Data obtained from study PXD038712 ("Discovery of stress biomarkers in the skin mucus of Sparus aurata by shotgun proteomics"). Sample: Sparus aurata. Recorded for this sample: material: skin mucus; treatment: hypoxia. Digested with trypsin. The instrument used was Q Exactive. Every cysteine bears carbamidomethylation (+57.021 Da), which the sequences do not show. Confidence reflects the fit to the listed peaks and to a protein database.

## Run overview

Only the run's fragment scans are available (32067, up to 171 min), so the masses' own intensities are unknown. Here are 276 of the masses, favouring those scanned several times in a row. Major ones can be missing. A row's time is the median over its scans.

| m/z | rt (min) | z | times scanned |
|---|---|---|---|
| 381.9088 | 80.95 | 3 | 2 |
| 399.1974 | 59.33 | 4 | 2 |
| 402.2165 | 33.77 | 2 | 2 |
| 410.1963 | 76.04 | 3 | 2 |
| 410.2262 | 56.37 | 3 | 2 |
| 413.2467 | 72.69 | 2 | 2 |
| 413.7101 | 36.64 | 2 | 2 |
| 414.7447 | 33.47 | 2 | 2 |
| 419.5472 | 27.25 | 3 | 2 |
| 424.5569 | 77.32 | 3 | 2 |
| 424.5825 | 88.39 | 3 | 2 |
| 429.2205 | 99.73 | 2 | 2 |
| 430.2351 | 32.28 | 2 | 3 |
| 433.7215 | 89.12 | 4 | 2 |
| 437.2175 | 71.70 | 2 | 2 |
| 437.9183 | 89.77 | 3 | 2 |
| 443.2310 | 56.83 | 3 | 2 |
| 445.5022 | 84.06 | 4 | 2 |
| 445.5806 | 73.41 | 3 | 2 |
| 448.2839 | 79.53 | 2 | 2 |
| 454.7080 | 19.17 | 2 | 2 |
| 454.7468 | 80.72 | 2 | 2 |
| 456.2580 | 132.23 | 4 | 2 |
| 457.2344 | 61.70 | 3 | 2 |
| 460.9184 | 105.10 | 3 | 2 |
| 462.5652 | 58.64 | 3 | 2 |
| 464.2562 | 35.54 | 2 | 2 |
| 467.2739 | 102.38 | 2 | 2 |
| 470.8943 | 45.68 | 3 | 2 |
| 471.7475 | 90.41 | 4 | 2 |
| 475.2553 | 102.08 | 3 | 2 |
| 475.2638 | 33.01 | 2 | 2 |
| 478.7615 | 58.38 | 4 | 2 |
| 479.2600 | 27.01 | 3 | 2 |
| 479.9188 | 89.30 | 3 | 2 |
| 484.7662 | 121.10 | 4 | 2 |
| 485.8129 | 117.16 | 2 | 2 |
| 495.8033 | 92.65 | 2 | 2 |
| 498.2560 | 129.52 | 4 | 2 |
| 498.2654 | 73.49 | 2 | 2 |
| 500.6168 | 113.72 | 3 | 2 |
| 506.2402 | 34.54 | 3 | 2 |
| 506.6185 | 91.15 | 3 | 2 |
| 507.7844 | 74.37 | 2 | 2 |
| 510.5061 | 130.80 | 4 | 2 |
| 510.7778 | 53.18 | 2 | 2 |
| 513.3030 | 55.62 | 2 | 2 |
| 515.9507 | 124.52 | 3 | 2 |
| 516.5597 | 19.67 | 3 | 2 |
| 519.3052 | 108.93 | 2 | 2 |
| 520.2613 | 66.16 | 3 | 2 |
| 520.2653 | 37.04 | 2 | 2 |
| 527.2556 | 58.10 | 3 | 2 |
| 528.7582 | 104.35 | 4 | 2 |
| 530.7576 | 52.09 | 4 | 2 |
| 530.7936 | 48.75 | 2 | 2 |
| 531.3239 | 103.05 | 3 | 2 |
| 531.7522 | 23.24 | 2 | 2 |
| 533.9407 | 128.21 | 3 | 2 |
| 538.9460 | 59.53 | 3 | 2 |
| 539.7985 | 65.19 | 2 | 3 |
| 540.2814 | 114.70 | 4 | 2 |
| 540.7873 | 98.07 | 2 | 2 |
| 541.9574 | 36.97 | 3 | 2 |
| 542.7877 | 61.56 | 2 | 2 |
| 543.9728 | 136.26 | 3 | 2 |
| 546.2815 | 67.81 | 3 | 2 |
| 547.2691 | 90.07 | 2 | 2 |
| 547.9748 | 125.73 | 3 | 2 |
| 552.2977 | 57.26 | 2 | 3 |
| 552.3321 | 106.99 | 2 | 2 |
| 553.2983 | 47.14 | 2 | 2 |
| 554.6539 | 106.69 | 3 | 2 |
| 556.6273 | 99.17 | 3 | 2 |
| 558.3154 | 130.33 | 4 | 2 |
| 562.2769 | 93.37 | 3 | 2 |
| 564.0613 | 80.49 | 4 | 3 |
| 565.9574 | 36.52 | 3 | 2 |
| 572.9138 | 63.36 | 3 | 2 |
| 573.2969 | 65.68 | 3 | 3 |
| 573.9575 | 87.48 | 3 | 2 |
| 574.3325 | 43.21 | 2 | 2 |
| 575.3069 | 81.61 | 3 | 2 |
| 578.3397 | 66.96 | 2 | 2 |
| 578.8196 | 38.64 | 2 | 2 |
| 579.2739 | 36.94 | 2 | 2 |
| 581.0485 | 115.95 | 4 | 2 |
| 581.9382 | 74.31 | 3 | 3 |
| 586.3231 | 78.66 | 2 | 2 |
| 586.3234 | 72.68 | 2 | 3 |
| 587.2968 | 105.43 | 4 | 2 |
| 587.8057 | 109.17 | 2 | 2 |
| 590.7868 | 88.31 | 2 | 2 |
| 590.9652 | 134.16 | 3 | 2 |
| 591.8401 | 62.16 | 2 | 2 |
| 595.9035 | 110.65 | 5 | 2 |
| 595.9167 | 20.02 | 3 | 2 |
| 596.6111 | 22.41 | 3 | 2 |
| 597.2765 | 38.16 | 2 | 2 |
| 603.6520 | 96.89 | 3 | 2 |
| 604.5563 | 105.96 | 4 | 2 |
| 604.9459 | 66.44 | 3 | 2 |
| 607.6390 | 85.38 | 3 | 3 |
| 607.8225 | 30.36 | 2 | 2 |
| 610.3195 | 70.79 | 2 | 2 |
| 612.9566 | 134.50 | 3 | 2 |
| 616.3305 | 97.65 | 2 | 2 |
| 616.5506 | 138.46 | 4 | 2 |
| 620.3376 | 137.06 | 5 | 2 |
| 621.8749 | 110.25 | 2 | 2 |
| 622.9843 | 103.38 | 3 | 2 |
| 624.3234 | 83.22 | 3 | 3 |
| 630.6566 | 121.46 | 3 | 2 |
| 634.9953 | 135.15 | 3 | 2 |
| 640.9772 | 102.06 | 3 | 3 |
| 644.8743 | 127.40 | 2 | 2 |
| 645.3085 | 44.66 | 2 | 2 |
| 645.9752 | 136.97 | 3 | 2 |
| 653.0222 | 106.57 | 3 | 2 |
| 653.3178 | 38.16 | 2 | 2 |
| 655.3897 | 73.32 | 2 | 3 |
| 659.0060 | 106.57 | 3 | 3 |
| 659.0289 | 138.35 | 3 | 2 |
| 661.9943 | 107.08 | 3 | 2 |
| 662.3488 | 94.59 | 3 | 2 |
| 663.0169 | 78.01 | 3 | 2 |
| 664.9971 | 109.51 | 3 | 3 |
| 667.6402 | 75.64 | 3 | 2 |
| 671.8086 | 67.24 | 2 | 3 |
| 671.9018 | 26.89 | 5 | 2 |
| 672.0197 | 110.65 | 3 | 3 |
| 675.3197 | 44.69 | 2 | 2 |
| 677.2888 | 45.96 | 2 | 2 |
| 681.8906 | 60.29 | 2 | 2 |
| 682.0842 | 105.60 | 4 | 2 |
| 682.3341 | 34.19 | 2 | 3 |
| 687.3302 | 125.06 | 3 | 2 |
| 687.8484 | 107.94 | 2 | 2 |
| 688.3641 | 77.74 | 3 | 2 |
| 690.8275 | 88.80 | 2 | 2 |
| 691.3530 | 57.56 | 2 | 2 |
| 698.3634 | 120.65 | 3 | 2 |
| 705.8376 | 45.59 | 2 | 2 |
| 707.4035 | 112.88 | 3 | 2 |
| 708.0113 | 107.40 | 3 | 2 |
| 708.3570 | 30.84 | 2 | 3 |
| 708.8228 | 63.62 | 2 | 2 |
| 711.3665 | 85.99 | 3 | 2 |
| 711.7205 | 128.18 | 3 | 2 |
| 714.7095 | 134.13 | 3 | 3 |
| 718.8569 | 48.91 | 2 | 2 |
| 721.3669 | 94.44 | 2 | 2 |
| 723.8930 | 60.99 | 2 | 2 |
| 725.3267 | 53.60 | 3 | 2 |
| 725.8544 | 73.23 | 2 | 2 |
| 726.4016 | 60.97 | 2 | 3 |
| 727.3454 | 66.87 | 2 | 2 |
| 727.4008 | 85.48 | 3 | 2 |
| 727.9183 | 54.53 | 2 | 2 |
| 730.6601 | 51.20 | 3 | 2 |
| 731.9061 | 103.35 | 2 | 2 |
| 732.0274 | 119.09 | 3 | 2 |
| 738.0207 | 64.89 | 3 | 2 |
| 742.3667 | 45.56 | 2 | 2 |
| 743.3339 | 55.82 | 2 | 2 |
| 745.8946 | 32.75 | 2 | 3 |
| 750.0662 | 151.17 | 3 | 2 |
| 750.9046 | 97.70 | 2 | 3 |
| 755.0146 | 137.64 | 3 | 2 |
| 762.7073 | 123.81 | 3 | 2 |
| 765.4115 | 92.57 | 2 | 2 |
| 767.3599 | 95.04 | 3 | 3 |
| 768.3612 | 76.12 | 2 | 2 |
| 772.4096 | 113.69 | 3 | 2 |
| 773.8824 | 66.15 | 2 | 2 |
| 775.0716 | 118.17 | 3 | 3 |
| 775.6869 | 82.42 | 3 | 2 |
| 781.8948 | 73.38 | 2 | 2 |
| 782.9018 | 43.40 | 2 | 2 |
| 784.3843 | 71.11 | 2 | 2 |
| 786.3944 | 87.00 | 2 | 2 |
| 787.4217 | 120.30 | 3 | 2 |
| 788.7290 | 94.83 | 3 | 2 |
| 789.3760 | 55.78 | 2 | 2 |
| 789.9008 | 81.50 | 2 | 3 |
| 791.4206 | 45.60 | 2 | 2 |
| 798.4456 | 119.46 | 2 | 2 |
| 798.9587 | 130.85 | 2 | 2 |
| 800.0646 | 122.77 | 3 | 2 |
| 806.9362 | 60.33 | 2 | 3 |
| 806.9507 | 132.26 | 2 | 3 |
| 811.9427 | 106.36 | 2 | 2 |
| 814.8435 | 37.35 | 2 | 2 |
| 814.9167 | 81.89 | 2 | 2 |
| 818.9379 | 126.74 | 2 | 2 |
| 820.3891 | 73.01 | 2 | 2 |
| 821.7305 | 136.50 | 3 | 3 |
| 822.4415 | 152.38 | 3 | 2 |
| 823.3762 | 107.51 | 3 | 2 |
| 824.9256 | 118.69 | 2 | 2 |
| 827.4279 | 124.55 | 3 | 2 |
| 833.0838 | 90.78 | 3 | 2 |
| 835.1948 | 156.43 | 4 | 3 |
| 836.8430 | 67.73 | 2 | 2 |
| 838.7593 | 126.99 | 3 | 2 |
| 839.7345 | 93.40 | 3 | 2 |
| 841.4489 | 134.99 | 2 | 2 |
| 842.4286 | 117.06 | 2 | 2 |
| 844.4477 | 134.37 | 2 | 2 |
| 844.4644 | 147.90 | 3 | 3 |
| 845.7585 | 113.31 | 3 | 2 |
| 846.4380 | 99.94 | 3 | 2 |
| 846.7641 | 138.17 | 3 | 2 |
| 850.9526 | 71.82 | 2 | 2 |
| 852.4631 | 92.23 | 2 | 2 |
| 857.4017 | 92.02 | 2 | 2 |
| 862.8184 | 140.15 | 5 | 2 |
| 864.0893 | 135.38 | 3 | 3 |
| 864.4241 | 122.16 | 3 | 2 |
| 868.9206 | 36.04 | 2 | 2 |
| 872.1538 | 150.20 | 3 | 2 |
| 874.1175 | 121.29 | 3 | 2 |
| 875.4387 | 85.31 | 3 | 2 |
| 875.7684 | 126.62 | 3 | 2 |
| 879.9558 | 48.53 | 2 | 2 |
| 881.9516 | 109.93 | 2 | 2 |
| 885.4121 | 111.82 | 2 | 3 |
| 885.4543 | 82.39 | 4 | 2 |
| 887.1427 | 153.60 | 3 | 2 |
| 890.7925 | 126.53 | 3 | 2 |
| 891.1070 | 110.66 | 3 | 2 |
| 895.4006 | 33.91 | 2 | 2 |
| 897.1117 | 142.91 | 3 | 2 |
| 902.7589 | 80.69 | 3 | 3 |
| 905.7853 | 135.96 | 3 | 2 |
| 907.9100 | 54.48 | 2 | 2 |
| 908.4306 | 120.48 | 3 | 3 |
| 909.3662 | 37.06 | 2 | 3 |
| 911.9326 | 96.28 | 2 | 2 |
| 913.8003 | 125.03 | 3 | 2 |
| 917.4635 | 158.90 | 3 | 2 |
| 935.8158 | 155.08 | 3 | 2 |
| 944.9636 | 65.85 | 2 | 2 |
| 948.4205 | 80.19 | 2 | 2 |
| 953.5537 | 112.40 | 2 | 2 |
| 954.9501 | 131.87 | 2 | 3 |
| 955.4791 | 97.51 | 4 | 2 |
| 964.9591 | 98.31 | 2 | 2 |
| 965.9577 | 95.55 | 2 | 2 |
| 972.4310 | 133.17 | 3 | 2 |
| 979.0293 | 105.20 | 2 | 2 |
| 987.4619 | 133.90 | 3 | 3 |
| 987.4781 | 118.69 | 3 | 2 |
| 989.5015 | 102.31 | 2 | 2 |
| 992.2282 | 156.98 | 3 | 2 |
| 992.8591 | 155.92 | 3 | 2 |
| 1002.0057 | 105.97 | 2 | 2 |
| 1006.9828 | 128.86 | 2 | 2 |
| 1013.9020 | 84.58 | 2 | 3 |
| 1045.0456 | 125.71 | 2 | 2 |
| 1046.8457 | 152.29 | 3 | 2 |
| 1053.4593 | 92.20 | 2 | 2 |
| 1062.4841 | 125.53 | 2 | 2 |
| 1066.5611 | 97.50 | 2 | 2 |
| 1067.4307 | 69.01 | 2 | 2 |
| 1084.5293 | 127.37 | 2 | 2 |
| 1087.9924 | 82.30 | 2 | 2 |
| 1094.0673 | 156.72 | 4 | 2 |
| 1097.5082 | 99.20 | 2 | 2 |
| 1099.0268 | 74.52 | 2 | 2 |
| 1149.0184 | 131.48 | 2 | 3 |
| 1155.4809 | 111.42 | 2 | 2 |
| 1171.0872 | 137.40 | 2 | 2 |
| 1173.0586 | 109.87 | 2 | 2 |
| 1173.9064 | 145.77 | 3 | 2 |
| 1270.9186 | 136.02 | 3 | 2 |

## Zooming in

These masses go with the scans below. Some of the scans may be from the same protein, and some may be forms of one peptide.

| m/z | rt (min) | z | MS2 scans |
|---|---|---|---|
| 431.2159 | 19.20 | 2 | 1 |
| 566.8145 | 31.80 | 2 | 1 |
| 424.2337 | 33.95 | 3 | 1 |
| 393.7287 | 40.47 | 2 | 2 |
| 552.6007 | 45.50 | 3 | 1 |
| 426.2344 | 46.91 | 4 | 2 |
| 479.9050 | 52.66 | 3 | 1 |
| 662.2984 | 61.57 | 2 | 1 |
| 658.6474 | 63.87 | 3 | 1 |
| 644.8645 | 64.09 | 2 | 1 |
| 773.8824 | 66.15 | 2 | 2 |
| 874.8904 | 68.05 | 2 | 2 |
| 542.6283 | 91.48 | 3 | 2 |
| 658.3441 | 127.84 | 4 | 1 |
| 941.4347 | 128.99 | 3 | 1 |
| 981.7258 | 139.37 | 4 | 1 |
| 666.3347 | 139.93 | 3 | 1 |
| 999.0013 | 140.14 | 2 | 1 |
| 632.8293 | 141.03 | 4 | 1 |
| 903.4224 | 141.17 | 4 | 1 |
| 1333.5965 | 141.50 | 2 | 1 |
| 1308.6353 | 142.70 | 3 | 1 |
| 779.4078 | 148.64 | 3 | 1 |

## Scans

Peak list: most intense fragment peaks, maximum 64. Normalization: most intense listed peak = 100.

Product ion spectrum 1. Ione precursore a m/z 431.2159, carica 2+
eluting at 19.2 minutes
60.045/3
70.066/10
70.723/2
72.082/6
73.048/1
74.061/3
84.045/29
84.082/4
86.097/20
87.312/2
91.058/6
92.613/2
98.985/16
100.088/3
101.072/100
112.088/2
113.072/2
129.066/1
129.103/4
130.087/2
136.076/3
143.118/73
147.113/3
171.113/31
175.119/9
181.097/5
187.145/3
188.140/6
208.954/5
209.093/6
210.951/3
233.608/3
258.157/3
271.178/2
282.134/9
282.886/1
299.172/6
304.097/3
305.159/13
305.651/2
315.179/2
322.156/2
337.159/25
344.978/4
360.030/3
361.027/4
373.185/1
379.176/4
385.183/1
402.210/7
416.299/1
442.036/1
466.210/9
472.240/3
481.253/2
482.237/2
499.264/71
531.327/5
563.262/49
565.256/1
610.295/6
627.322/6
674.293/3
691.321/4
Top candidate: GLQPSGM(+15.99)R (very strong)
Fragment ions: y1 = 175.119, y2 = 322.156, y3 = 379.176, y4 = 466.210, y4++ = 233.608, y5 = 563.262, y5++ = 282.134, y6 = 691.321, b2 = 171.113, b3 = 299.172, y2-CH4SO = 258.157, y3-CH4SO = 315.179, y4-CH4SO = 402.210, y5-CH4SO = 499.264, y6-CH4SO = 627.322, y6-NH3 = 674.293, y6-H2O++ = 337.159, a2 = 143.118, a3 = 271.178, S immonium = 60.045, P immonium = 70.066, Q-NH3 immonium = 84.045, L/I immonium = 86.097, Q immonium = 101.072, R-NH3 immonium = 112.088

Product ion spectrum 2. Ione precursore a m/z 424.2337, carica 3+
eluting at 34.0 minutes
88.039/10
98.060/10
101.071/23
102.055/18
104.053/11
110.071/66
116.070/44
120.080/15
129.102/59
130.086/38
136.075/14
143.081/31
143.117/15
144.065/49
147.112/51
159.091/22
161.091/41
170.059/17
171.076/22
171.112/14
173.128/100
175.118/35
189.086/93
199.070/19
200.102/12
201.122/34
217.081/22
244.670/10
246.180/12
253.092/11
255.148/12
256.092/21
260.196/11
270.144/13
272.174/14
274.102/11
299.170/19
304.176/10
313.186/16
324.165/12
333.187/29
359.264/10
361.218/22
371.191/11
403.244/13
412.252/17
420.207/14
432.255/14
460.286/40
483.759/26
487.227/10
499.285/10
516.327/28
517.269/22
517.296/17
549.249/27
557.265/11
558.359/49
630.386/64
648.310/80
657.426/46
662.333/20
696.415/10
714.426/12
Top candidate: FRVLPTHDASK (very strong)
Fragment ions: y1 = 147.112, y4 = 420.207, y5 = 557.265, b2 = 304.176, b3 = 403.244, b4 = 516.327, b6 = 714.426, b8++ = 483.759, y1-H2O = 129.102, y1-NH3 = 130.086, b6-H2O = 696.415, D immonium = 88.039, H immonium = 110.071, F immonium = 120.080
Likely interfering peptide: SVHYPGEAVGTR/3 at m/z 424.88, with y1 = 175.118, b3 = 324.165, y3 = 333.187, y4 = 432.255, b4 = 487.227

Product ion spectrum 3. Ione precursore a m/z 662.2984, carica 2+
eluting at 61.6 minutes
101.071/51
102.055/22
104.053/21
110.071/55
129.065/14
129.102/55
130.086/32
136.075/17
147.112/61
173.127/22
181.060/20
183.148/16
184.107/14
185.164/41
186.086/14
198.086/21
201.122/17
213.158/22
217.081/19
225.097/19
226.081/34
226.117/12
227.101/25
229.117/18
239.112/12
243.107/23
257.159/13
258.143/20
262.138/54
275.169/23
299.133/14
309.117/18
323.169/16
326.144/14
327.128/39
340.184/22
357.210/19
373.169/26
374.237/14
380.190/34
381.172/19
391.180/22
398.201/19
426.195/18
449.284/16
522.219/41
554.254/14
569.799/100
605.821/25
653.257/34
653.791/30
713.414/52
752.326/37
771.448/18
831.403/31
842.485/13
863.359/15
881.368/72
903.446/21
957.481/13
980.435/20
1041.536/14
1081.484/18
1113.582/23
Top candidate: QNTVEVMMEDK (very strong)
Fragment ions: y1 = 147.112, y2 = 262.138, y3 = 391.180, y4 = 522.219, y5 = 653.257, y6 = 752.326, y7 = 881.368, y8 = 980.435, y9 = 1081.484, b2 = 243.107, y1-H2O = 129.102, y1-NH3 = 130.086, y3-H2O = 373.169, y7-H2O = 863.359, b2-H2O = 225.097, b2-NH3 = 226.081, b3-H2O = 326.144, b3-NH3 = 327.128, b4-NH3 = 426.195, b5-H2O = 554.254, a1 = 101.071, TV-CO internal = 173.127, TV internal = 201.122, VE internal = 229.117, E immonium = 102.055, M immonium = 104.053
Likely interfering peptide: VLVHPPQAGQDEPELVQK/3 at m/z 662.02, with b2 = 213.158, y2 = 275.169, y3 = 374.237, b4 = 449.284, y6 = 713.414, b7 = 771.448, b8 = 842.485, y8 = 957.481

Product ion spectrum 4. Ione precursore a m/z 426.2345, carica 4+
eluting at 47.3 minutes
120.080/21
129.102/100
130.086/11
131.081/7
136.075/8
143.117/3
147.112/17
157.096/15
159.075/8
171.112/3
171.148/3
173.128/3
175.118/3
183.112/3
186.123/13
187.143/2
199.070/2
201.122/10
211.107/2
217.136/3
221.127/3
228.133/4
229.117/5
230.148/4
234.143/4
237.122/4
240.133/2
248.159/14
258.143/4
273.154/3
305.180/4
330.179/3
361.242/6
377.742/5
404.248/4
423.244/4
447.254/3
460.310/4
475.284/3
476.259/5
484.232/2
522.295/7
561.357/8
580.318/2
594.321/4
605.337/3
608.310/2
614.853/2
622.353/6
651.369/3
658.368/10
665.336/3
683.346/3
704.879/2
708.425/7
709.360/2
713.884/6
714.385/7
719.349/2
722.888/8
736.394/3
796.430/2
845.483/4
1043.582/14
Top candidate: TGVESGKPTHFTVLTK (very strong)
Fragment ions: y1 = 147.112, y2 = 248.159, y3 = 361.242, y4 = 460.310, y5 = 561.357, y6 = 708.425, y7 = 845.483, y7++ = 423.244, y9 = 1043.582, y9++ = 522.295, y11++ = 614.853, y12++ = 658.368, y13++ = 722.888, b2 = 159.075, b3 = 258.143, y1-H2O = 129.102, y1-NH3 = 130.086, y13-H2O++ = 713.884, b3-H2O = 240.133, a2 = 131.081, a3 = 230.148, GV internal = 157.096, TV-CO internal = 173.128, TV-H2O internal = 183.112, GK internal = 186.123, TV internal = 201.122, VE-H2O internal = 211.107, VE internal = 229.117, SGK internal = 273.154, PTHFTV internal = 683.346, F immonium = 120.080, y13-H2O++ isotope = 714.385

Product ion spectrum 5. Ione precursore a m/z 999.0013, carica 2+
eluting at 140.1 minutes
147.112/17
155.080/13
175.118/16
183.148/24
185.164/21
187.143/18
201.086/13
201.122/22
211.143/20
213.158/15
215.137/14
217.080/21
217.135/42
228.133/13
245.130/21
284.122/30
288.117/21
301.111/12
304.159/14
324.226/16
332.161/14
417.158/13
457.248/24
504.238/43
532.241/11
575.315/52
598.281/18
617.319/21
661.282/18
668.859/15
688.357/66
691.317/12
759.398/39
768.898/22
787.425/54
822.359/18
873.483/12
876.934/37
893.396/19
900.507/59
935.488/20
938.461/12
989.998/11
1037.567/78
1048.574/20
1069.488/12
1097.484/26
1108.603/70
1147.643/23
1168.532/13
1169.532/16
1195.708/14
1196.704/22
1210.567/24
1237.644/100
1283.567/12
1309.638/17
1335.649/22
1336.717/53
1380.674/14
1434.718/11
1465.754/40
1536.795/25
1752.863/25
Top candidate: MLSEAEVEAHLVAIAERE (very strong)
Fragment ions: y2 = 304.159, y4 = 504.238, y5 = 617.319, y6 = 688.357, y7 = 787.425, y8 = 900.507, y9 = 1037.567, y10 = 1108.603, y11 = 1237.644, y12 = 1336.717, y12++ = 668.859, y13 = 1465.754, y14 = 1536.795, y14++ = 768.898, y16 = 1752.863, y16++ = 876.934, b2 = 245.130, b3 = 332.161, b5 = 532.241, b6 = 661.282, b10 = 1097.484, b11 = 1210.567, b12 = 1309.638, b13 = 1380.674, a2 = 217.135, a10 = 1069.488, precursor-H2O++ = 989.998, LV-CO internal = 185.164, EA internal = 201.086, LS internal = 201.122, LV internal = 213.158, SE internal = 217.080, SEA internal = 288.117, SEAE internal = 417.158

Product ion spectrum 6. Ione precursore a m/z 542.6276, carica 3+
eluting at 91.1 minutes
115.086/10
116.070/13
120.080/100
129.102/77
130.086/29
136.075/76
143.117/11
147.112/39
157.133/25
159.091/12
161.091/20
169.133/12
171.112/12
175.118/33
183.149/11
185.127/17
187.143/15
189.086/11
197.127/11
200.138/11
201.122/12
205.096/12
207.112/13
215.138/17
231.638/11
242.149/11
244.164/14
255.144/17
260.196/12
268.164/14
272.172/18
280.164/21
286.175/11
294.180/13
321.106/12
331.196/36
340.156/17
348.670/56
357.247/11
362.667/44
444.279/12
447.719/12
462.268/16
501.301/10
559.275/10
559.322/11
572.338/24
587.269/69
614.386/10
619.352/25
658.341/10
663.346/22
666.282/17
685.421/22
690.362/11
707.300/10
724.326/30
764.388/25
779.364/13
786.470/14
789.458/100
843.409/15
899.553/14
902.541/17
Top candidate: RMANNHIGISFIPR (very strong)
Fragment ions: y1 = 175.118, y2 = 272.172, y5 = 619.352, y7 = 789.458, y8 = 902.541, b5 = 587.269, b6 = 724.326, b6++ = 362.667, b8++ = 447.719, y2-NH3 = 255.144, b6-NH3 = 707.300, a5 = 559.275, F immonium = 120.080

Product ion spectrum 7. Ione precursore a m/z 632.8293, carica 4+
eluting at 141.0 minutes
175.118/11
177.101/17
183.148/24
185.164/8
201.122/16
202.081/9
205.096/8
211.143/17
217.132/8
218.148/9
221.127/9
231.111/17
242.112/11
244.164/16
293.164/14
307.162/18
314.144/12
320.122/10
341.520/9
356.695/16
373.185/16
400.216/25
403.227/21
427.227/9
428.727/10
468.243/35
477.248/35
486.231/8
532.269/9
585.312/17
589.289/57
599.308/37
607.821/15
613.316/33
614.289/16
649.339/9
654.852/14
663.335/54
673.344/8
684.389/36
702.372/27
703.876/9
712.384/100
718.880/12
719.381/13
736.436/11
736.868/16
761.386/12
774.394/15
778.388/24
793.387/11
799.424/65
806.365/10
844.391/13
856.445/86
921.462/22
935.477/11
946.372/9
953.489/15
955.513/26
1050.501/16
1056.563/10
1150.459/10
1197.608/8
Top candidate: YRGVHVPGSPFQFTVGPLGEGGAAK (very strong)
Fragment ions: y2 = 218.148, y5 = 403.227, y6 = 532.269, y7 = 589.289, y8 = 702.372, y9 = 799.424, y9++ = 400.216, y10 = 856.445, y10++ = 428.727, y11 = 955.513, y12 = 1056.563, b5 = 613.316, b5++ = 307.162, b6 = 712.384, b6++ = 356.695, b9 = 953.489, b9++ = 477.248, b11 = 1197.608, b11++ = 599.308, b12++ = 663.335, b13++ = 736.868, y2-NH3 = 201.122, b9-H2O = 935.477, b9-H2O++ = 468.243, b14-H2O++ = 778.388, a6 = 684.389, PL-CO internal = 183.148, PL internal = 211.143, PGS internal = 242.112, PFQ internal = 373.185, PGSPF internal = 486.231, PGSPFQ internal = 614.289

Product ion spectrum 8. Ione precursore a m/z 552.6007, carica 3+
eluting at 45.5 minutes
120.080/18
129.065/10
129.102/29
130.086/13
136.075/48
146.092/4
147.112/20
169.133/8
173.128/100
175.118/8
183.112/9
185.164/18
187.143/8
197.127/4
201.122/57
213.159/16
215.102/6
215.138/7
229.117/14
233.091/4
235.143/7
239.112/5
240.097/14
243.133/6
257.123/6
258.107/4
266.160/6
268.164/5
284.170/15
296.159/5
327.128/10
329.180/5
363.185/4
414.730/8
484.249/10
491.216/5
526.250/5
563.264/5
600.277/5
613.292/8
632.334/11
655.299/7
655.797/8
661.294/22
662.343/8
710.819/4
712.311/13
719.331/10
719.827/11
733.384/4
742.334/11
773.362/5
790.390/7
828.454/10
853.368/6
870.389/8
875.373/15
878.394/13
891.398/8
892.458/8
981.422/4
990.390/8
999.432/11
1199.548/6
Top candidate: SLQQSLEQEEAEHK (very strong)
Fragment ions: y1 = 147.112, y2 = 284.170, y4 = 484.249, y5 = 613.292, y6 = 742.334, y7 = 870.389, y8 = 999.432, y10 = 1199.548, y10++ = 600.277, b2 = 201.122, b3 = 329.180, y1-H2O = 129.102, y1-NH3 = 130.086, y2-H2O = 266.160, y7-NH3 = 853.368, y8-H2O = 981.422, y8-H2O++ = 491.216, y11-H2O++ = 655.299, y11-NH3++ = 655.797, y12-H2O++ = 719.331, y12-NH3++ = 719.827, b2-H2O = 183.112, a2 = 173.128, LE-CO internal = 215.138, EQ-H2O internal = 240.097, LE internal = 243.133, QQ internal = 257.123, EQ internal = 258.107

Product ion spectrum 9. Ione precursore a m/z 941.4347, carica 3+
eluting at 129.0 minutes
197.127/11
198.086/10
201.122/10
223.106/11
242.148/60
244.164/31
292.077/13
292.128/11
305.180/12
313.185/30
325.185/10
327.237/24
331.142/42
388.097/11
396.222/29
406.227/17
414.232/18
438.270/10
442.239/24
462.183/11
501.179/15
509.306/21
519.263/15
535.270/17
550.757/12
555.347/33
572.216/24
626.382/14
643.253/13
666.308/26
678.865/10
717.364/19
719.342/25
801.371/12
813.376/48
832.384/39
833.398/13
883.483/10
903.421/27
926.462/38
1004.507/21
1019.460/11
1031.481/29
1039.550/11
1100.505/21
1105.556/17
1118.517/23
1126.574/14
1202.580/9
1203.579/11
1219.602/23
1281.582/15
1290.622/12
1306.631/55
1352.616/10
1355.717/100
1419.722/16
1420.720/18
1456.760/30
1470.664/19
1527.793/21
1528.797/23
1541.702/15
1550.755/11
Top candidate: RAVDFQDAQSYADDNSLLFMETSAK (very strong)
Fragment ions: y3 = 305.180, y4 = 406.227, y5 = 535.270, y6 = 666.308, y7 = 813.376, y8 = 926.462, y9 = 1039.550, y10 = 1126.574, y13 = 1470.664, y14 = 1541.702, b4 = 442.239, b6 = 717.364, b7 = 832.384, b8 = 903.421, b9 = 1031.481, b10 = 1118.517, b11 = 1281.582, b12 = 1352.616, y2-NH3 = 201.122, b10-H2O = 1100.505, b10-H2O++ = 550.757
Likely interfering peptide: IGAIATPDFIQEAPTLPK/2 at m/z 941.52, with b3 = 242.148, y2 = 244.164, y5 = 555.347, y6 = 626.382, y8 = 883.483, y12 = 1355.717, y13 = 1456.760, y14 = 1527.793

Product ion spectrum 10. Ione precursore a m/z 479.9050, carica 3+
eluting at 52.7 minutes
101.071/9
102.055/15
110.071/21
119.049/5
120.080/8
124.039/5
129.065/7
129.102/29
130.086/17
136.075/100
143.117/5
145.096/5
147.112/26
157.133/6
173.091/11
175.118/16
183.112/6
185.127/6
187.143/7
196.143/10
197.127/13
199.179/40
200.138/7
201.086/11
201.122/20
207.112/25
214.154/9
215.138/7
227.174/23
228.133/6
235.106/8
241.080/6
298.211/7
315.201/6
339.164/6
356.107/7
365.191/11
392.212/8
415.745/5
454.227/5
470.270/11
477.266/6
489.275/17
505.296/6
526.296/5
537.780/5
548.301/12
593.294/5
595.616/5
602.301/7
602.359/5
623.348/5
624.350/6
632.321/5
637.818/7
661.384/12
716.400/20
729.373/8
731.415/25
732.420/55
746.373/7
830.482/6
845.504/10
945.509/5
Top candidate: YAEEDVPRSPFK (very strong)
Fragment ions: y1 = 147.112, y6 = 731.415, y7 = 830.482, y7++ = 415.745, y8 = 945.509, y9++ = 537.780, y10++ = 602.301, y11++ = 637.818, b2 = 235.106, y1-H2O = 129.102, y1-NH3 = 130.086, y10-H2O++ = 593.294, a2 = 207.112, E immonium = 102.055, F immonium = 120.080, Y immonium = 136.075

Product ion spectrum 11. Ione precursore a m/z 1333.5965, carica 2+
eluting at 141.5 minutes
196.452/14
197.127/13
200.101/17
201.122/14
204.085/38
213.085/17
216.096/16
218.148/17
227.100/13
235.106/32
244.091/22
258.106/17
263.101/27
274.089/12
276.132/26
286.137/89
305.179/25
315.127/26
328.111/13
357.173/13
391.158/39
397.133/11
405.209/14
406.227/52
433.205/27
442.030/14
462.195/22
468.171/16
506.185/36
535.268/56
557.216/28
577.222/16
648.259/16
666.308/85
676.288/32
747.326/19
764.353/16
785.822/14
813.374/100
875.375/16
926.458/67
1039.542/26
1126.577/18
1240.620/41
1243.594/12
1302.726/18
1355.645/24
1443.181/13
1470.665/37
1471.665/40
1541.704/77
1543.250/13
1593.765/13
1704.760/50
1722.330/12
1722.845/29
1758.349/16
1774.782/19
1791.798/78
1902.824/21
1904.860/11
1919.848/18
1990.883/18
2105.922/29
Compared with scan 9, this peptide measures about 156.10 Da lighter. Shared peaks include that scan's y5, y6, y7, y8, y9, y10, y13 and y14. Shifted by that mass: that scan's b4 to 286.137 (b3 here), b7 to 676.288 (b6 here), b8 to 747.326 (b7 here), b9 to 875.375 (b8 here).
Top candidate: AVDFQDAQSYADDNSLLFMETSAK (very strong)
Fragment ions: y2 = 218.148, y3 = 305.179, y4 = 406.227, y5 = 535.268, y6 = 666.308, y7 = 813.374, y8 = 926.458, y9 = 1039.542, y10 = 1126.577, y11 = 1240.620, y12 = 1355.645, y13 = 1470.665, y14 = 1541.704, y15 = 1704.760, y16 = 1791.798, y17 = 1919.848, y18 = 1990.883, y19 = 2105.922, b3 = 286.137, b4 = 433.205, b6 = 676.288, b7 = 747.326, b8 = 875.375, y2-NH3 = 201.122, y16-NH3 = 1774.782, y17-NH3 = 1902.824, a4 = 405.209, AQ internal = 200.101, QS internal = 216.096, YA internal = 235.106, QD internal = 244.091, DF internal = 263.101, FQ internal = 276.132, QDA internal = 315.127, DFQ internal = 391.158, FQDA internal = 462.195, DFQD internal = 506.185, y13 isotope = 1471.665

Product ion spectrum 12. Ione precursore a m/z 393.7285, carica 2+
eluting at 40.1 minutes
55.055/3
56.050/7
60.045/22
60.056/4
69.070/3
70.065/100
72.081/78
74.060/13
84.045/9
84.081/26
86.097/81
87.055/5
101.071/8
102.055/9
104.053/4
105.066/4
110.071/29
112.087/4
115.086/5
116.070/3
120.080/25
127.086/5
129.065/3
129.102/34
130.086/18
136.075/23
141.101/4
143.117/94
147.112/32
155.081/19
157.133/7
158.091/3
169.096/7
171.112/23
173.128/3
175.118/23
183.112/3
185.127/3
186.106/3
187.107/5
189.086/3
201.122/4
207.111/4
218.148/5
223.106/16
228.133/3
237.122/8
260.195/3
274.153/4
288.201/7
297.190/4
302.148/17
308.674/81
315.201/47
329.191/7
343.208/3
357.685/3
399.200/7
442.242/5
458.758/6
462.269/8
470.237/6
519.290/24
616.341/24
Top candidate: AVPGFPAK (very strong)
Fragment ions: y1 = 147.112, y2 = 218.148, y3 = 315.201, y4 = 462.269, y5 = 519.290, y6 = 616.341, y6++ = 308.674, b2 = 171.112, y1-H2O = 129.102, y1-NH3 = 130.086, y2-NH3 = 201.122, y3-H2O = 297.190, a2 = 143.117, PG-CO internal = 127.086, PA-CO internal = 141.101, PG internal = 155.081, PA internal = 169.096, PGF internal = 302.148, PGFP internal = 399.200, PGFPA internal = 470.237, P immonium = 70.065, V immonium = 72.081, K-NH3 immonium = 84.081, F immonium = 120.080

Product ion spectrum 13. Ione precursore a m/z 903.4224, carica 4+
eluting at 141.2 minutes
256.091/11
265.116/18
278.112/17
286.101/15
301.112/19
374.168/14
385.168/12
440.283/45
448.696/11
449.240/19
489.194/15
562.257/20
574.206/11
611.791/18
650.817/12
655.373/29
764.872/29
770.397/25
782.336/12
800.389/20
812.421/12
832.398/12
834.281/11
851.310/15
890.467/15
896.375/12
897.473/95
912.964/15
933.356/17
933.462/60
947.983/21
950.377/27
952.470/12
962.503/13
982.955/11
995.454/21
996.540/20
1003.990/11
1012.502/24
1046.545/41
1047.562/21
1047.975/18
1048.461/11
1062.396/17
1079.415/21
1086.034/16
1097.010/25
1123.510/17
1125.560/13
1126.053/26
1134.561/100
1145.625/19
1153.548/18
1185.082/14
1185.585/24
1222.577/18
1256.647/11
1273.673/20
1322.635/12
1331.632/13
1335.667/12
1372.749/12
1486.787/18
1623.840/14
Top candidate: DNADGTYNVEYTPFEN(+0.98)GVHNVQVLYDNTPVPK (very strong)
Fragment ions: y4 = 440.283, y6 = 655.373, y7 = 770.397, y8 = 933.462, y9 = 1046.545, y11 = 1273.673, y12 = 1372.749, y13 = 1486.787, y14 = 1623.840, y14++ = 812.421, y16++ = 890.467, y17++ = 947.983, y18++ = 1012.502, y19++ = 1086.034, y20++ = 1134.561, y21++ = 1185.082, b3 = 301.112, b6 = 574.206, b8 = 851.310, b9 = 950.377, b10 = 1079.415, y11-NH3 = 1256.647, y18-NH3++ = 1003.990, y20-H2O++ = 1125.560, y20-NH3++ = 1126.053, b8-NH3 = 834.281, b9-NH3 = 933.356, b10-NH3 = 1062.396, TY internal = 265.116, YN internal = 278.112, PFE internal = 374.168, PFEN(+0.98) internal = 489.194, y21++ isotope = 1185.585

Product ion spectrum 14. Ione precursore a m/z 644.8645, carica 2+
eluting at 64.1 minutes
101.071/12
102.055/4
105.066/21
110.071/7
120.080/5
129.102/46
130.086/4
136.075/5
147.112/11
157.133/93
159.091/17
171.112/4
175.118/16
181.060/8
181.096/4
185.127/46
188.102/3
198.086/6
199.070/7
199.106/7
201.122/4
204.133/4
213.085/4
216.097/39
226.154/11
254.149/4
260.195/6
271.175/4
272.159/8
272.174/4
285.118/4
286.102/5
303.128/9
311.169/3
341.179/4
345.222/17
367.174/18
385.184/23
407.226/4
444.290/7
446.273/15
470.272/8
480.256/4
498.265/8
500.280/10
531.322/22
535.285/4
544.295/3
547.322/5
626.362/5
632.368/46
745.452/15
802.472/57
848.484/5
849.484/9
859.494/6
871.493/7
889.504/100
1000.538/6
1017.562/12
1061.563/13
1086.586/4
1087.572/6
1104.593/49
Top candidate: AISQSGLTSVGIR (very strong)
Fragment ions: y1 = 175.118, y3 = 345.222, y4 = 444.290, y5 = 531.322, y6 = 632.368, y7 = 745.452, y8 = 802.472, y9 = 889.504, y10 = 1017.562, y11 = 1104.593, b2 = 185.127, b3 = 272.159, y2-NH3 = 271.175, y9-H2O = 871.493, y10-NH3 = 1000.538, y10-H2O++ = 500.280, y11-H2O = 1086.586, y11-NH3 = 1087.572, b3-H2O = 254.149, a2 = 157.133, GL internal = 171.112, SQ-CO internal = 188.102, SQ-H2O internal = 198.086, IS internal = 201.122, SQ internal = 216.097, SQS-H2O internal = 285.118, SQS internal = 303.128, Q immonium = 101.071

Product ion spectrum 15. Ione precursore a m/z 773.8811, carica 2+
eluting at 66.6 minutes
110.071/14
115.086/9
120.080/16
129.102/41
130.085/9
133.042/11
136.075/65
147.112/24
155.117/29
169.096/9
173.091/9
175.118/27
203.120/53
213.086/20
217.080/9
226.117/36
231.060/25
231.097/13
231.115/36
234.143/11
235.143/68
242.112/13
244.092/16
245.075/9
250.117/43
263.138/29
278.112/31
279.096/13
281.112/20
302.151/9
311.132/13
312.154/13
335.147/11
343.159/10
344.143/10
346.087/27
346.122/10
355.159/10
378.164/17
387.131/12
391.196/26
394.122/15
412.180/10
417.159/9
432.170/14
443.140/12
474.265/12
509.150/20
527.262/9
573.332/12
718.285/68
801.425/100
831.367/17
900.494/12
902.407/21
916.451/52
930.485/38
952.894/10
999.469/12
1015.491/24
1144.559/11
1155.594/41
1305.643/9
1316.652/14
Top candidate: VMATDEVPMVQAQK (very strong)
Fragment ions: y1 = 147.112, y4 = 474.265, y5 = 573.332, y7 = 801.425, y8 = 900.494, y10 = 1144.559, y12 = 1316.652, b2 = 231.115, b3 = 302.151, y1-H2O = 129.102, y1-NH3 = 130.085, a2 = 203.120, DEV internal = 344.143, TDE internal = 346.122, ATDE internal = 417.159, PMVQA internal = 527.262
Likely interfering peptide: TSNEVIAIPDDDEK/2 at m/z 773.37, with b4 = 432.170, y6 = 718.285, y7 = 831.367, y8 = 902.407, y9 = 1015.491

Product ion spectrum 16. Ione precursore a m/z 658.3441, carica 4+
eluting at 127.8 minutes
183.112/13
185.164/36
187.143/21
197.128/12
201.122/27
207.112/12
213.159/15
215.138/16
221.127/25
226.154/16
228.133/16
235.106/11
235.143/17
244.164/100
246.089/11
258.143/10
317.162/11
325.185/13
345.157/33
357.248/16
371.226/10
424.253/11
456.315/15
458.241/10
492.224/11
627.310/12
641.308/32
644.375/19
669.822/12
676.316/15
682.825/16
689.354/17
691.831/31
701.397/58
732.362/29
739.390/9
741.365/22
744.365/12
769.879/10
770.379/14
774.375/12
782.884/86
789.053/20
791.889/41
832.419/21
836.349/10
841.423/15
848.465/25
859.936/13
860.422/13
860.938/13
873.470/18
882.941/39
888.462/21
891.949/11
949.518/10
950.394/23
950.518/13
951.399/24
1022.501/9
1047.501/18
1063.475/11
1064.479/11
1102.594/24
Top candidate: CTYRPIQAGPHTVTVTFGGMVIPK (very strong)
Fragment ions: y2 = 244.164, y3 = 357.248, y4 = 456.315, y6 = 644.375, y7 = 701.397, y8 = 848.465, y9 = 949.518, b9 = 1047.501, b11++ = 641.308, b12++ = 691.831, b13++ = 741.365, b14++ = 791.889, b15++ = 841.423, b16++ = 891.949, b19++ = 1022.501, y2-H2O = 226.154, b12-H2O++ = 682.825, b13-H2O++ = 732.362, b14-H2O++ = 782.884, b15-H2O++ = 832.419, b16-H2O++ = 882.941, TV-H2O internal = 183.112, VI-CO internal = 185.164, TV internal = 201.122, VI internal = 213.159, GGM internal = 246.089, GGMV internal = 345.157

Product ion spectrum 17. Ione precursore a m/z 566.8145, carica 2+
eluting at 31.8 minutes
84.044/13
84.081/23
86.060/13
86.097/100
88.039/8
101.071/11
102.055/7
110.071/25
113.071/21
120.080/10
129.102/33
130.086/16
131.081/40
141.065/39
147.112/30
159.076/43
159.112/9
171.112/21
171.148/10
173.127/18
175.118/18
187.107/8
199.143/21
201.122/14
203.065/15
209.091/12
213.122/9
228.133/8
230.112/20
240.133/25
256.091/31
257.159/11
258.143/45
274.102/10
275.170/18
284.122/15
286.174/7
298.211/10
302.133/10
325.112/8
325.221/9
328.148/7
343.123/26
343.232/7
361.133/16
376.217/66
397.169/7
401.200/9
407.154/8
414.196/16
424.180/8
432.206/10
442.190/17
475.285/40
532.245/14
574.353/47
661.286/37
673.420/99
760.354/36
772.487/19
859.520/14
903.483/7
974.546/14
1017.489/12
Top candidate: GTDSVVVVTQK (very strong)
Fragment ions: y1 = 147.112, y2 = 275.170, y3 = 376.217, y4 = 475.285, y5 = 574.353, y6 = 673.420, y7 = 772.487, y8 = 859.520, y9 = 974.546, b2 = 159.076, b3 = 274.102, b4 = 361.133, y1-H2O = 129.102, y1-NH3 = 130.086, y2-H2O = 257.159, y2-NH3 = 258.143, b2-H2O = 141.065, b3-H2O = 256.091, b4-H2O = 343.123, b5-H2O = 442.190, a2 = 131.081, SV-CO internal = 159.112, VV-CO internal = 171.148, VT-CO internal = 173.127, SV internal = 187.107, VV internal = 199.143, VT internal = 201.122, DS internal = 203.065, TQ internal = 230.112, DSV-H2O internal = 284.122, SVV internal = 286.174, VVV internal = 298.211, DSV internal = 302.133, DSVV internal = 401.200, Q-NH3 immonium = 84.044, K-NH3 immonium = 84.081, D immonium = 88.039, Q immonium = 101.071
Likely interfering peptide: LGSLVENNER/2 at m/z 565.79, with b2 = 171.112, y1 = 175.118, y4 = 532.245, y5 = 661.286, y6 = 760.354, y9 = 1017.489

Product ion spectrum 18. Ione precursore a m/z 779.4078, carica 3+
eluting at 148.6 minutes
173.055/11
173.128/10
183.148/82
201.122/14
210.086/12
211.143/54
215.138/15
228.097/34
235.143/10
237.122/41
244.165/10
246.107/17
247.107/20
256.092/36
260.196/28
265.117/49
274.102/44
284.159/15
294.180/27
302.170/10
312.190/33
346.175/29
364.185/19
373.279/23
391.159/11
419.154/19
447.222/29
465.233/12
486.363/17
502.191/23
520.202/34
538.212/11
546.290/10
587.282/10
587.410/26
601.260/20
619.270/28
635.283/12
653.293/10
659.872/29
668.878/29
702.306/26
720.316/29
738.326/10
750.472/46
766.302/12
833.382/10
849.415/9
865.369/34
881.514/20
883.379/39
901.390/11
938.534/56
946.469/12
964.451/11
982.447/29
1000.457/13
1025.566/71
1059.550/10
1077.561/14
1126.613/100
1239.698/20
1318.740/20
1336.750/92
Top candidate: DGTYTVTYVPLTSGMYTLLLK (very strong)
Fragment ions: y2 = 260.196, y3 = 373.279, y4 = 486.363, y5 = 587.410, y6 = 750.472, y7 = 881.514, y8 = 938.534, y9 = 1025.566, y10 = 1126.613, y11 = 1239.698, y12 = 1336.750, y12++ = 668.878, b2 = 173.055, b3 = 274.102, b5 = 538.212, b7 = 738.326, b8 = 901.390, b9 = 1000.457, y12-H2O = 1318.740, y12-H2O++ = 659.872, b3-H2O = 256.092, b4-H2O = 419.154, b5-H2O = 520.202, b6-H2O = 619.270, b7-H2O = 720.316, b8-H2O = 883.379, b9-H2O = 982.447, a3 = 246.107, TV-CO internal = 173.128, PL-CO internal = 183.148, TV internal = 201.122, PL internal = 211.143, LT internal = 215.138, TY-CO internal = 237.122, TY-H2O internal = 247.107, TY internal = 265.117, TVT-H2O internal = 284.159, PLT-H2O internal = 294.180, TVT internal = 302.170, PLT internal = 312.190, YTV-H2O internal = 346.175, YTV internal = 364.185, TYTV internal = 465.233, PLTSGM internal = 587.282

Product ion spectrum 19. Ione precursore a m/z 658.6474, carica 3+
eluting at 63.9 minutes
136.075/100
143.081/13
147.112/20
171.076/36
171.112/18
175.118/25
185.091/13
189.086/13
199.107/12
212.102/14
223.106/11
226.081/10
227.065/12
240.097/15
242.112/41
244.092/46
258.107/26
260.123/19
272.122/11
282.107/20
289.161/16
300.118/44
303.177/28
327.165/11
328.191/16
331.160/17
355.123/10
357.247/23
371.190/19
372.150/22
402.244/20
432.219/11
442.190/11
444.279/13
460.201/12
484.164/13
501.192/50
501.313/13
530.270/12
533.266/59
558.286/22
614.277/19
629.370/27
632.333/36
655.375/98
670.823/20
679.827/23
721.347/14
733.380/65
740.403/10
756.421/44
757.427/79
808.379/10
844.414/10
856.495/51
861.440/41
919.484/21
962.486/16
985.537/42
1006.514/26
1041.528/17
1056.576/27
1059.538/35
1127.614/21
Top candidate: SKGDGLYSCSYTPNSPLK (very strong)
Fragment ions: y1 = 147.112, y3 = 357.247, y4 = 444.279, y6 = 655.375, y6++ = 328.191, y7 = 756.421, y8 = 919.484, y9 = 1006.514, b5++ = 223.106, b6 = 558.286, b7 = 721.347, b8 = 808.379, b2-NH3 = 199.107, Y immonium = 136.075
Likely interfering peptide: STAAEVQQVLNR/2 at m/z 658.35, with y1 = 175.118, b2 = 189.086, b3 = 260.123, y2 = 289.161, b4 = 331.160, y3 = 402.244, b5 = 460.201, y4 = 501.313, y5 = 629.370, y6 = 757.427, y7 = 856.495, y8 = 985.537, y9 = 1056.576, y10 = 1127.614

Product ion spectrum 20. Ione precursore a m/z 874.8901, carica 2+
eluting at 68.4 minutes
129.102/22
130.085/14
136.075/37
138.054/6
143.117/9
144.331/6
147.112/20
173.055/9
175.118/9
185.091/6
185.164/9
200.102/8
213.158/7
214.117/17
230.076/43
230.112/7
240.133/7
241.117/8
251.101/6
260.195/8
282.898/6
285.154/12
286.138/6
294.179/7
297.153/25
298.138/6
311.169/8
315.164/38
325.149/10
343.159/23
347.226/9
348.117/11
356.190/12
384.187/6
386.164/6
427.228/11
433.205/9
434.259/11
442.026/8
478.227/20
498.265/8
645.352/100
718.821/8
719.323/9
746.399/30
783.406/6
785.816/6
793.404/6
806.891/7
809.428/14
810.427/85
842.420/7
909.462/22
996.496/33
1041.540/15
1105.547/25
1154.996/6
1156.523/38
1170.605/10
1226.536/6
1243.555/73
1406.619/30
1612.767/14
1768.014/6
Top candidate: GDGLYSCSYTPNSSLK (very strong)
Fragment ions: y1 = 147.112, y2 = 260.195, y3 = 347.226, y4 = 434.259, y6 = 645.352, y7 = 746.399, y8 = 909.462, y9 = 996.496, y10 = 1156.523, y11 = 1243.555, y12 = 1406.619, b2 = 173.055, b3 = 230.076, b4 = 343.159, y1-H2O = 129.102, y1-NH3 = 130.085, y11-NH3 = 1226.536, b4-H2O = 325.149, a4 = 315.164, YS internal = 251.101, DGL internal = 286.138, PNSS internal = 386.164, Y immonium = 136.075

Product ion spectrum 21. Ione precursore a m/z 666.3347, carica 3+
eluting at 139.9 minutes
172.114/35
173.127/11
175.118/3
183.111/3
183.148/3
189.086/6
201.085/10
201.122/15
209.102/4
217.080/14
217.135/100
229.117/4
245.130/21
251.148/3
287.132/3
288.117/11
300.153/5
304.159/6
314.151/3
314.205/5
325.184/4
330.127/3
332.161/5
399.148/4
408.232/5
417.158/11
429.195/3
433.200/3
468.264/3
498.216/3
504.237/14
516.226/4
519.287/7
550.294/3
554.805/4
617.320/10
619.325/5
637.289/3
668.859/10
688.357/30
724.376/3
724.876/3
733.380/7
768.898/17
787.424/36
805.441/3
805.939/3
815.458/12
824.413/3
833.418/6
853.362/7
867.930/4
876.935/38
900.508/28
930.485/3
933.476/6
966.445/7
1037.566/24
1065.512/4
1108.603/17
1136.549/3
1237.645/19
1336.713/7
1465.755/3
Same neutral mass as scan 5, in a different charge state and at about the same time. Recurring here: that scan's y9, y10, y11, y12, y12++, y13, y14++ and y16++.
Top candidate: MLSEAEVEAHLVAIAERE (strong)
Fragment ions: y2 = 304.159, y3 = 433.200, y4 = 504.237, y5 = 617.320, y6 = 688.357, y7 = 787.424, y8 = 900.508, y9 = 1037.566, y9++ = 519.287, y10 = 1108.603, y10++ = 554.805, y11 = 1237.645, y11++ = 619.325, y12 = 1336.713, y12++ = 668.859, y13 = 1465.755, y13++ = 733.380, y14++ = 768.898, y15++ = 833.418, y16++ = 876.935, y17++ = 933.476, b2 = 245.130, b3 = 332.161, y2-NH3 = 287.132, y13-H2O++ = 724.376, y15-H2O++ = 824.413, y16-H2O++ = 867.930, b3-H2O = 314.151, a2 = 217.135, LS-CO internal = 173.127, LS-H2O internal = 183.111, SE-CO internal = 189.086, EA internal = 201.085, LS internal = 201.122, AH internal = 209.102, SE internal = 217.080, EV internal = 229.117, HL internal = 251.148, SEA internal = 288.117, AEV internal = 300.153, EAE internal = 330.127, SEAE internal = 417.158, EAEV internal = 429.195, y13-H2O++ isotope = 724.876

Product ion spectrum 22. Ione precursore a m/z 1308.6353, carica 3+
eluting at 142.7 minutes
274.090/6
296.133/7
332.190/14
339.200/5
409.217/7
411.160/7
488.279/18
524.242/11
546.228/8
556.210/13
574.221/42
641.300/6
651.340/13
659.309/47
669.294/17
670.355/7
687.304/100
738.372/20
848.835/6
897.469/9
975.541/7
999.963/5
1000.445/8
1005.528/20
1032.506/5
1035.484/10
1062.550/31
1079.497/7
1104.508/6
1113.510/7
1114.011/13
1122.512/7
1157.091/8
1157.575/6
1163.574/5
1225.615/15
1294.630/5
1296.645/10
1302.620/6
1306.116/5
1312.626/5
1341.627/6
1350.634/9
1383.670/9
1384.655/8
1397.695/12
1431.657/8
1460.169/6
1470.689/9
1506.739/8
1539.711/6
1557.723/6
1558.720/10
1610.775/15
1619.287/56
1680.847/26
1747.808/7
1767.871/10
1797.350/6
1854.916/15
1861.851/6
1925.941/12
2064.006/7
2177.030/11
Top candidate: YN(+0.98)GTHIPESPLQFYVNHASSPSVTAYGPGLSYGVANK (strong)
Fragment ions: y3 = 332.190, y5 = 488.279, y6 = 651.340, y7 = 738.372, y10 = 1005.528, y11 = 1062.550, y12 = 1225.615, y13 = 1296.645, y14 = 1397.695, y17 = 1680.847, y18 = 1767.871, y19 = 1854.916, y20 = 1925.941, y22 = 2177.030, y31++ = 1619.287, b5 = 574.221, b6 = 687.304, b15 = 1747.808, b16 = 1861.851, b17++ = 999.963, b18++ = 1035.484, b20++ = 1122.512, b26++ = 1431.657, b27++ = 1460.169, y31-NH3++ = 1610.775, b5-H2O = 556.210, b6-H2O = 669.294, b20-H2O++ = 1113.510, b20-NH3++ = 1114.011, b25-NH3++ = 1341.627, a5 = 546.228, a6 = 659.309, precursor-H2O+++ = 1302.620, GTH internal = 296.133, PLQ internal = 339.200, GTHI internal = 409.217, N(+0.98)GTH internal = 411.160

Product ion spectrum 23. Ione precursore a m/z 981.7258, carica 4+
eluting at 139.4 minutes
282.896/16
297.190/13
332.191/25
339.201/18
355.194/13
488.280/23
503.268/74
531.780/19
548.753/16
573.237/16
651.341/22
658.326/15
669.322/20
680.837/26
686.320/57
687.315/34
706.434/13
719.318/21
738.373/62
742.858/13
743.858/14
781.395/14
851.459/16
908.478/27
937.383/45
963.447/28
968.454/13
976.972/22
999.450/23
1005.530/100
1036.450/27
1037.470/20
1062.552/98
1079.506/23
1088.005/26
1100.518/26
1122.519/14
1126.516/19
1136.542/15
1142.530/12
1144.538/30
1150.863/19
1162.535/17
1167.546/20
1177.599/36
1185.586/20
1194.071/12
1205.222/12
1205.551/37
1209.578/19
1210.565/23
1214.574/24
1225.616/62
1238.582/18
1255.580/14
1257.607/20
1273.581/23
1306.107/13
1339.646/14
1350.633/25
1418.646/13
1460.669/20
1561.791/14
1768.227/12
The same neutral mass as scan 22, at another charge, but 3 min earlier. A modification may sit on another residue here, which would move the fragments between the two sites. Recurring here: that scan's b20++, y3, y5, y6, y7, y10, y11 and y12.
Top candidate: YNGTHIPESPLQFYVN(+0.98)HASSPSVTAYGPGLSYGVANK (strong)
Fragment ions: y3 = 332.191, y5 = 488.280, y6 = 651.341, y7 = 738.373, y8 = 851.459, y9 = 908.478, y10 = 1005.530, y10++ = 503.268, y11 = 1062.552, y11++ = 531.780, y12 = 1225.616, b5 = 573.237, b6 = 686.320, b9 = 999.450, b10++ = 548.753, b11 = 1209.578, b12++ = 669.322, b13++ = 742.858, b20++ = 1122.519, b21-NH3++ = 1162.535, b22-H2O++ = 1205.551, b23-NH3++ = 1255.580, b24-NH3++ = 1306.107, a6 = 658.326, PLQ internal = 339.201, PGLS internal = 355.194

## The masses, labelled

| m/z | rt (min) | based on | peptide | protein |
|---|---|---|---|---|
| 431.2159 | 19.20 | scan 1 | GLQPSGM(+15.99)R | FLNB |
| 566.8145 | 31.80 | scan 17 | GTDSVVVVTQK | Proteasome subunit alpha type (A0A671UPK0) |
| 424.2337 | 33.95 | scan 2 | FRVLPTHDASK | FLNB |
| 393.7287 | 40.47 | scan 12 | AVPGFPAK | FLNB |
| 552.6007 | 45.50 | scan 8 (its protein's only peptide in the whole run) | SLQQSLEQEEAEHK | ROCK2 (rests on one peptide) |
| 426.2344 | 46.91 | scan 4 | TGVESGKPTHFTVLTK | FLNB |
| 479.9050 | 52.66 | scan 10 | YAEEDVPRSPFK | FLNB |
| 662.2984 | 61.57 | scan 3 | QNTVEVMMEDK | FLNB |
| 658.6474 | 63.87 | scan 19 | SKGDGLYSCSYTPNSPLK | a variant or close relative of FLNB |
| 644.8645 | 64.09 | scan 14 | AISQSGLTSVGIR | Proteasome subunit alpha type (A0A671UPK0) |
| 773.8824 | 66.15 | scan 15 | VMATDEVPMVQAQK | FLNB |
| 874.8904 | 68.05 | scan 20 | GDGLYSCSYTPNSSLK | FLNB |
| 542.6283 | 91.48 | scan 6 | RMANNHIGISFIPR | FLNB |
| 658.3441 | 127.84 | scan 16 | CTYRPIQAGPHTVTVTFGGMVIPK | FLNB |
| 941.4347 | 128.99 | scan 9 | RAVDFQDAQSYADDNSLLFMETSAK | RAB5A |
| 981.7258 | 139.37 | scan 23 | YNGTHIPESPLQFYVN(+0.98)HASSPSVTAYGPGLSYGVANK | FLNB |
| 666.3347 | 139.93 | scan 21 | MLSEAEVEAHLVAIAERE | Proteasome subunit alpha type (A0A671UPK0) |
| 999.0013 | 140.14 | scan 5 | MLSEAEVEAHLVAIAERE | Proteasome subunit alpha type (A0A671UPK0) |
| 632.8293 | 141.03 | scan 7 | YRGVHVPGSPFQFTVGPLGEGGAAK | FLNB |
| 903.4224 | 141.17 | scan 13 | DNADGTYNVEYTPFEN(+0.98)GVHNVQVLYDNTPVPK | FLNB |
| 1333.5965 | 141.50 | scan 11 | AVDFQDAQSYADDNSLLFMETSAK | RAB5A |
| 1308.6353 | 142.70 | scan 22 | YN(+0.98)GTHIPESPLQFYVNHASSPSVTAYGPGLSYGVANK | FLNB |
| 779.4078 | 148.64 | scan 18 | DGTYTVTYVPLTSGMYTLLLK | a variant or close relative of FLNB |

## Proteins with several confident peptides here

- Scans 1, 2, 3, 4, 6, 7, 10, 12, 13, 15, 16, 18, 19, 20, 22 and 23: 15 peptides of Filamin B (FLNB, A0A671XU40) or of its close relatives.
- Scans 5, 14, 17 and 21: 3 peptides of Proteasome subunit alpha type (LOC115597562, A0A671UPK0). These scans cover residues 31-54 and 229-246 of its 246 residues.
- Scans 9 and 11: 2 peptides of small monomeric GTPase (RAB5A, A0A671V0R9). These scans cover residues 142-166 of its 216 residues.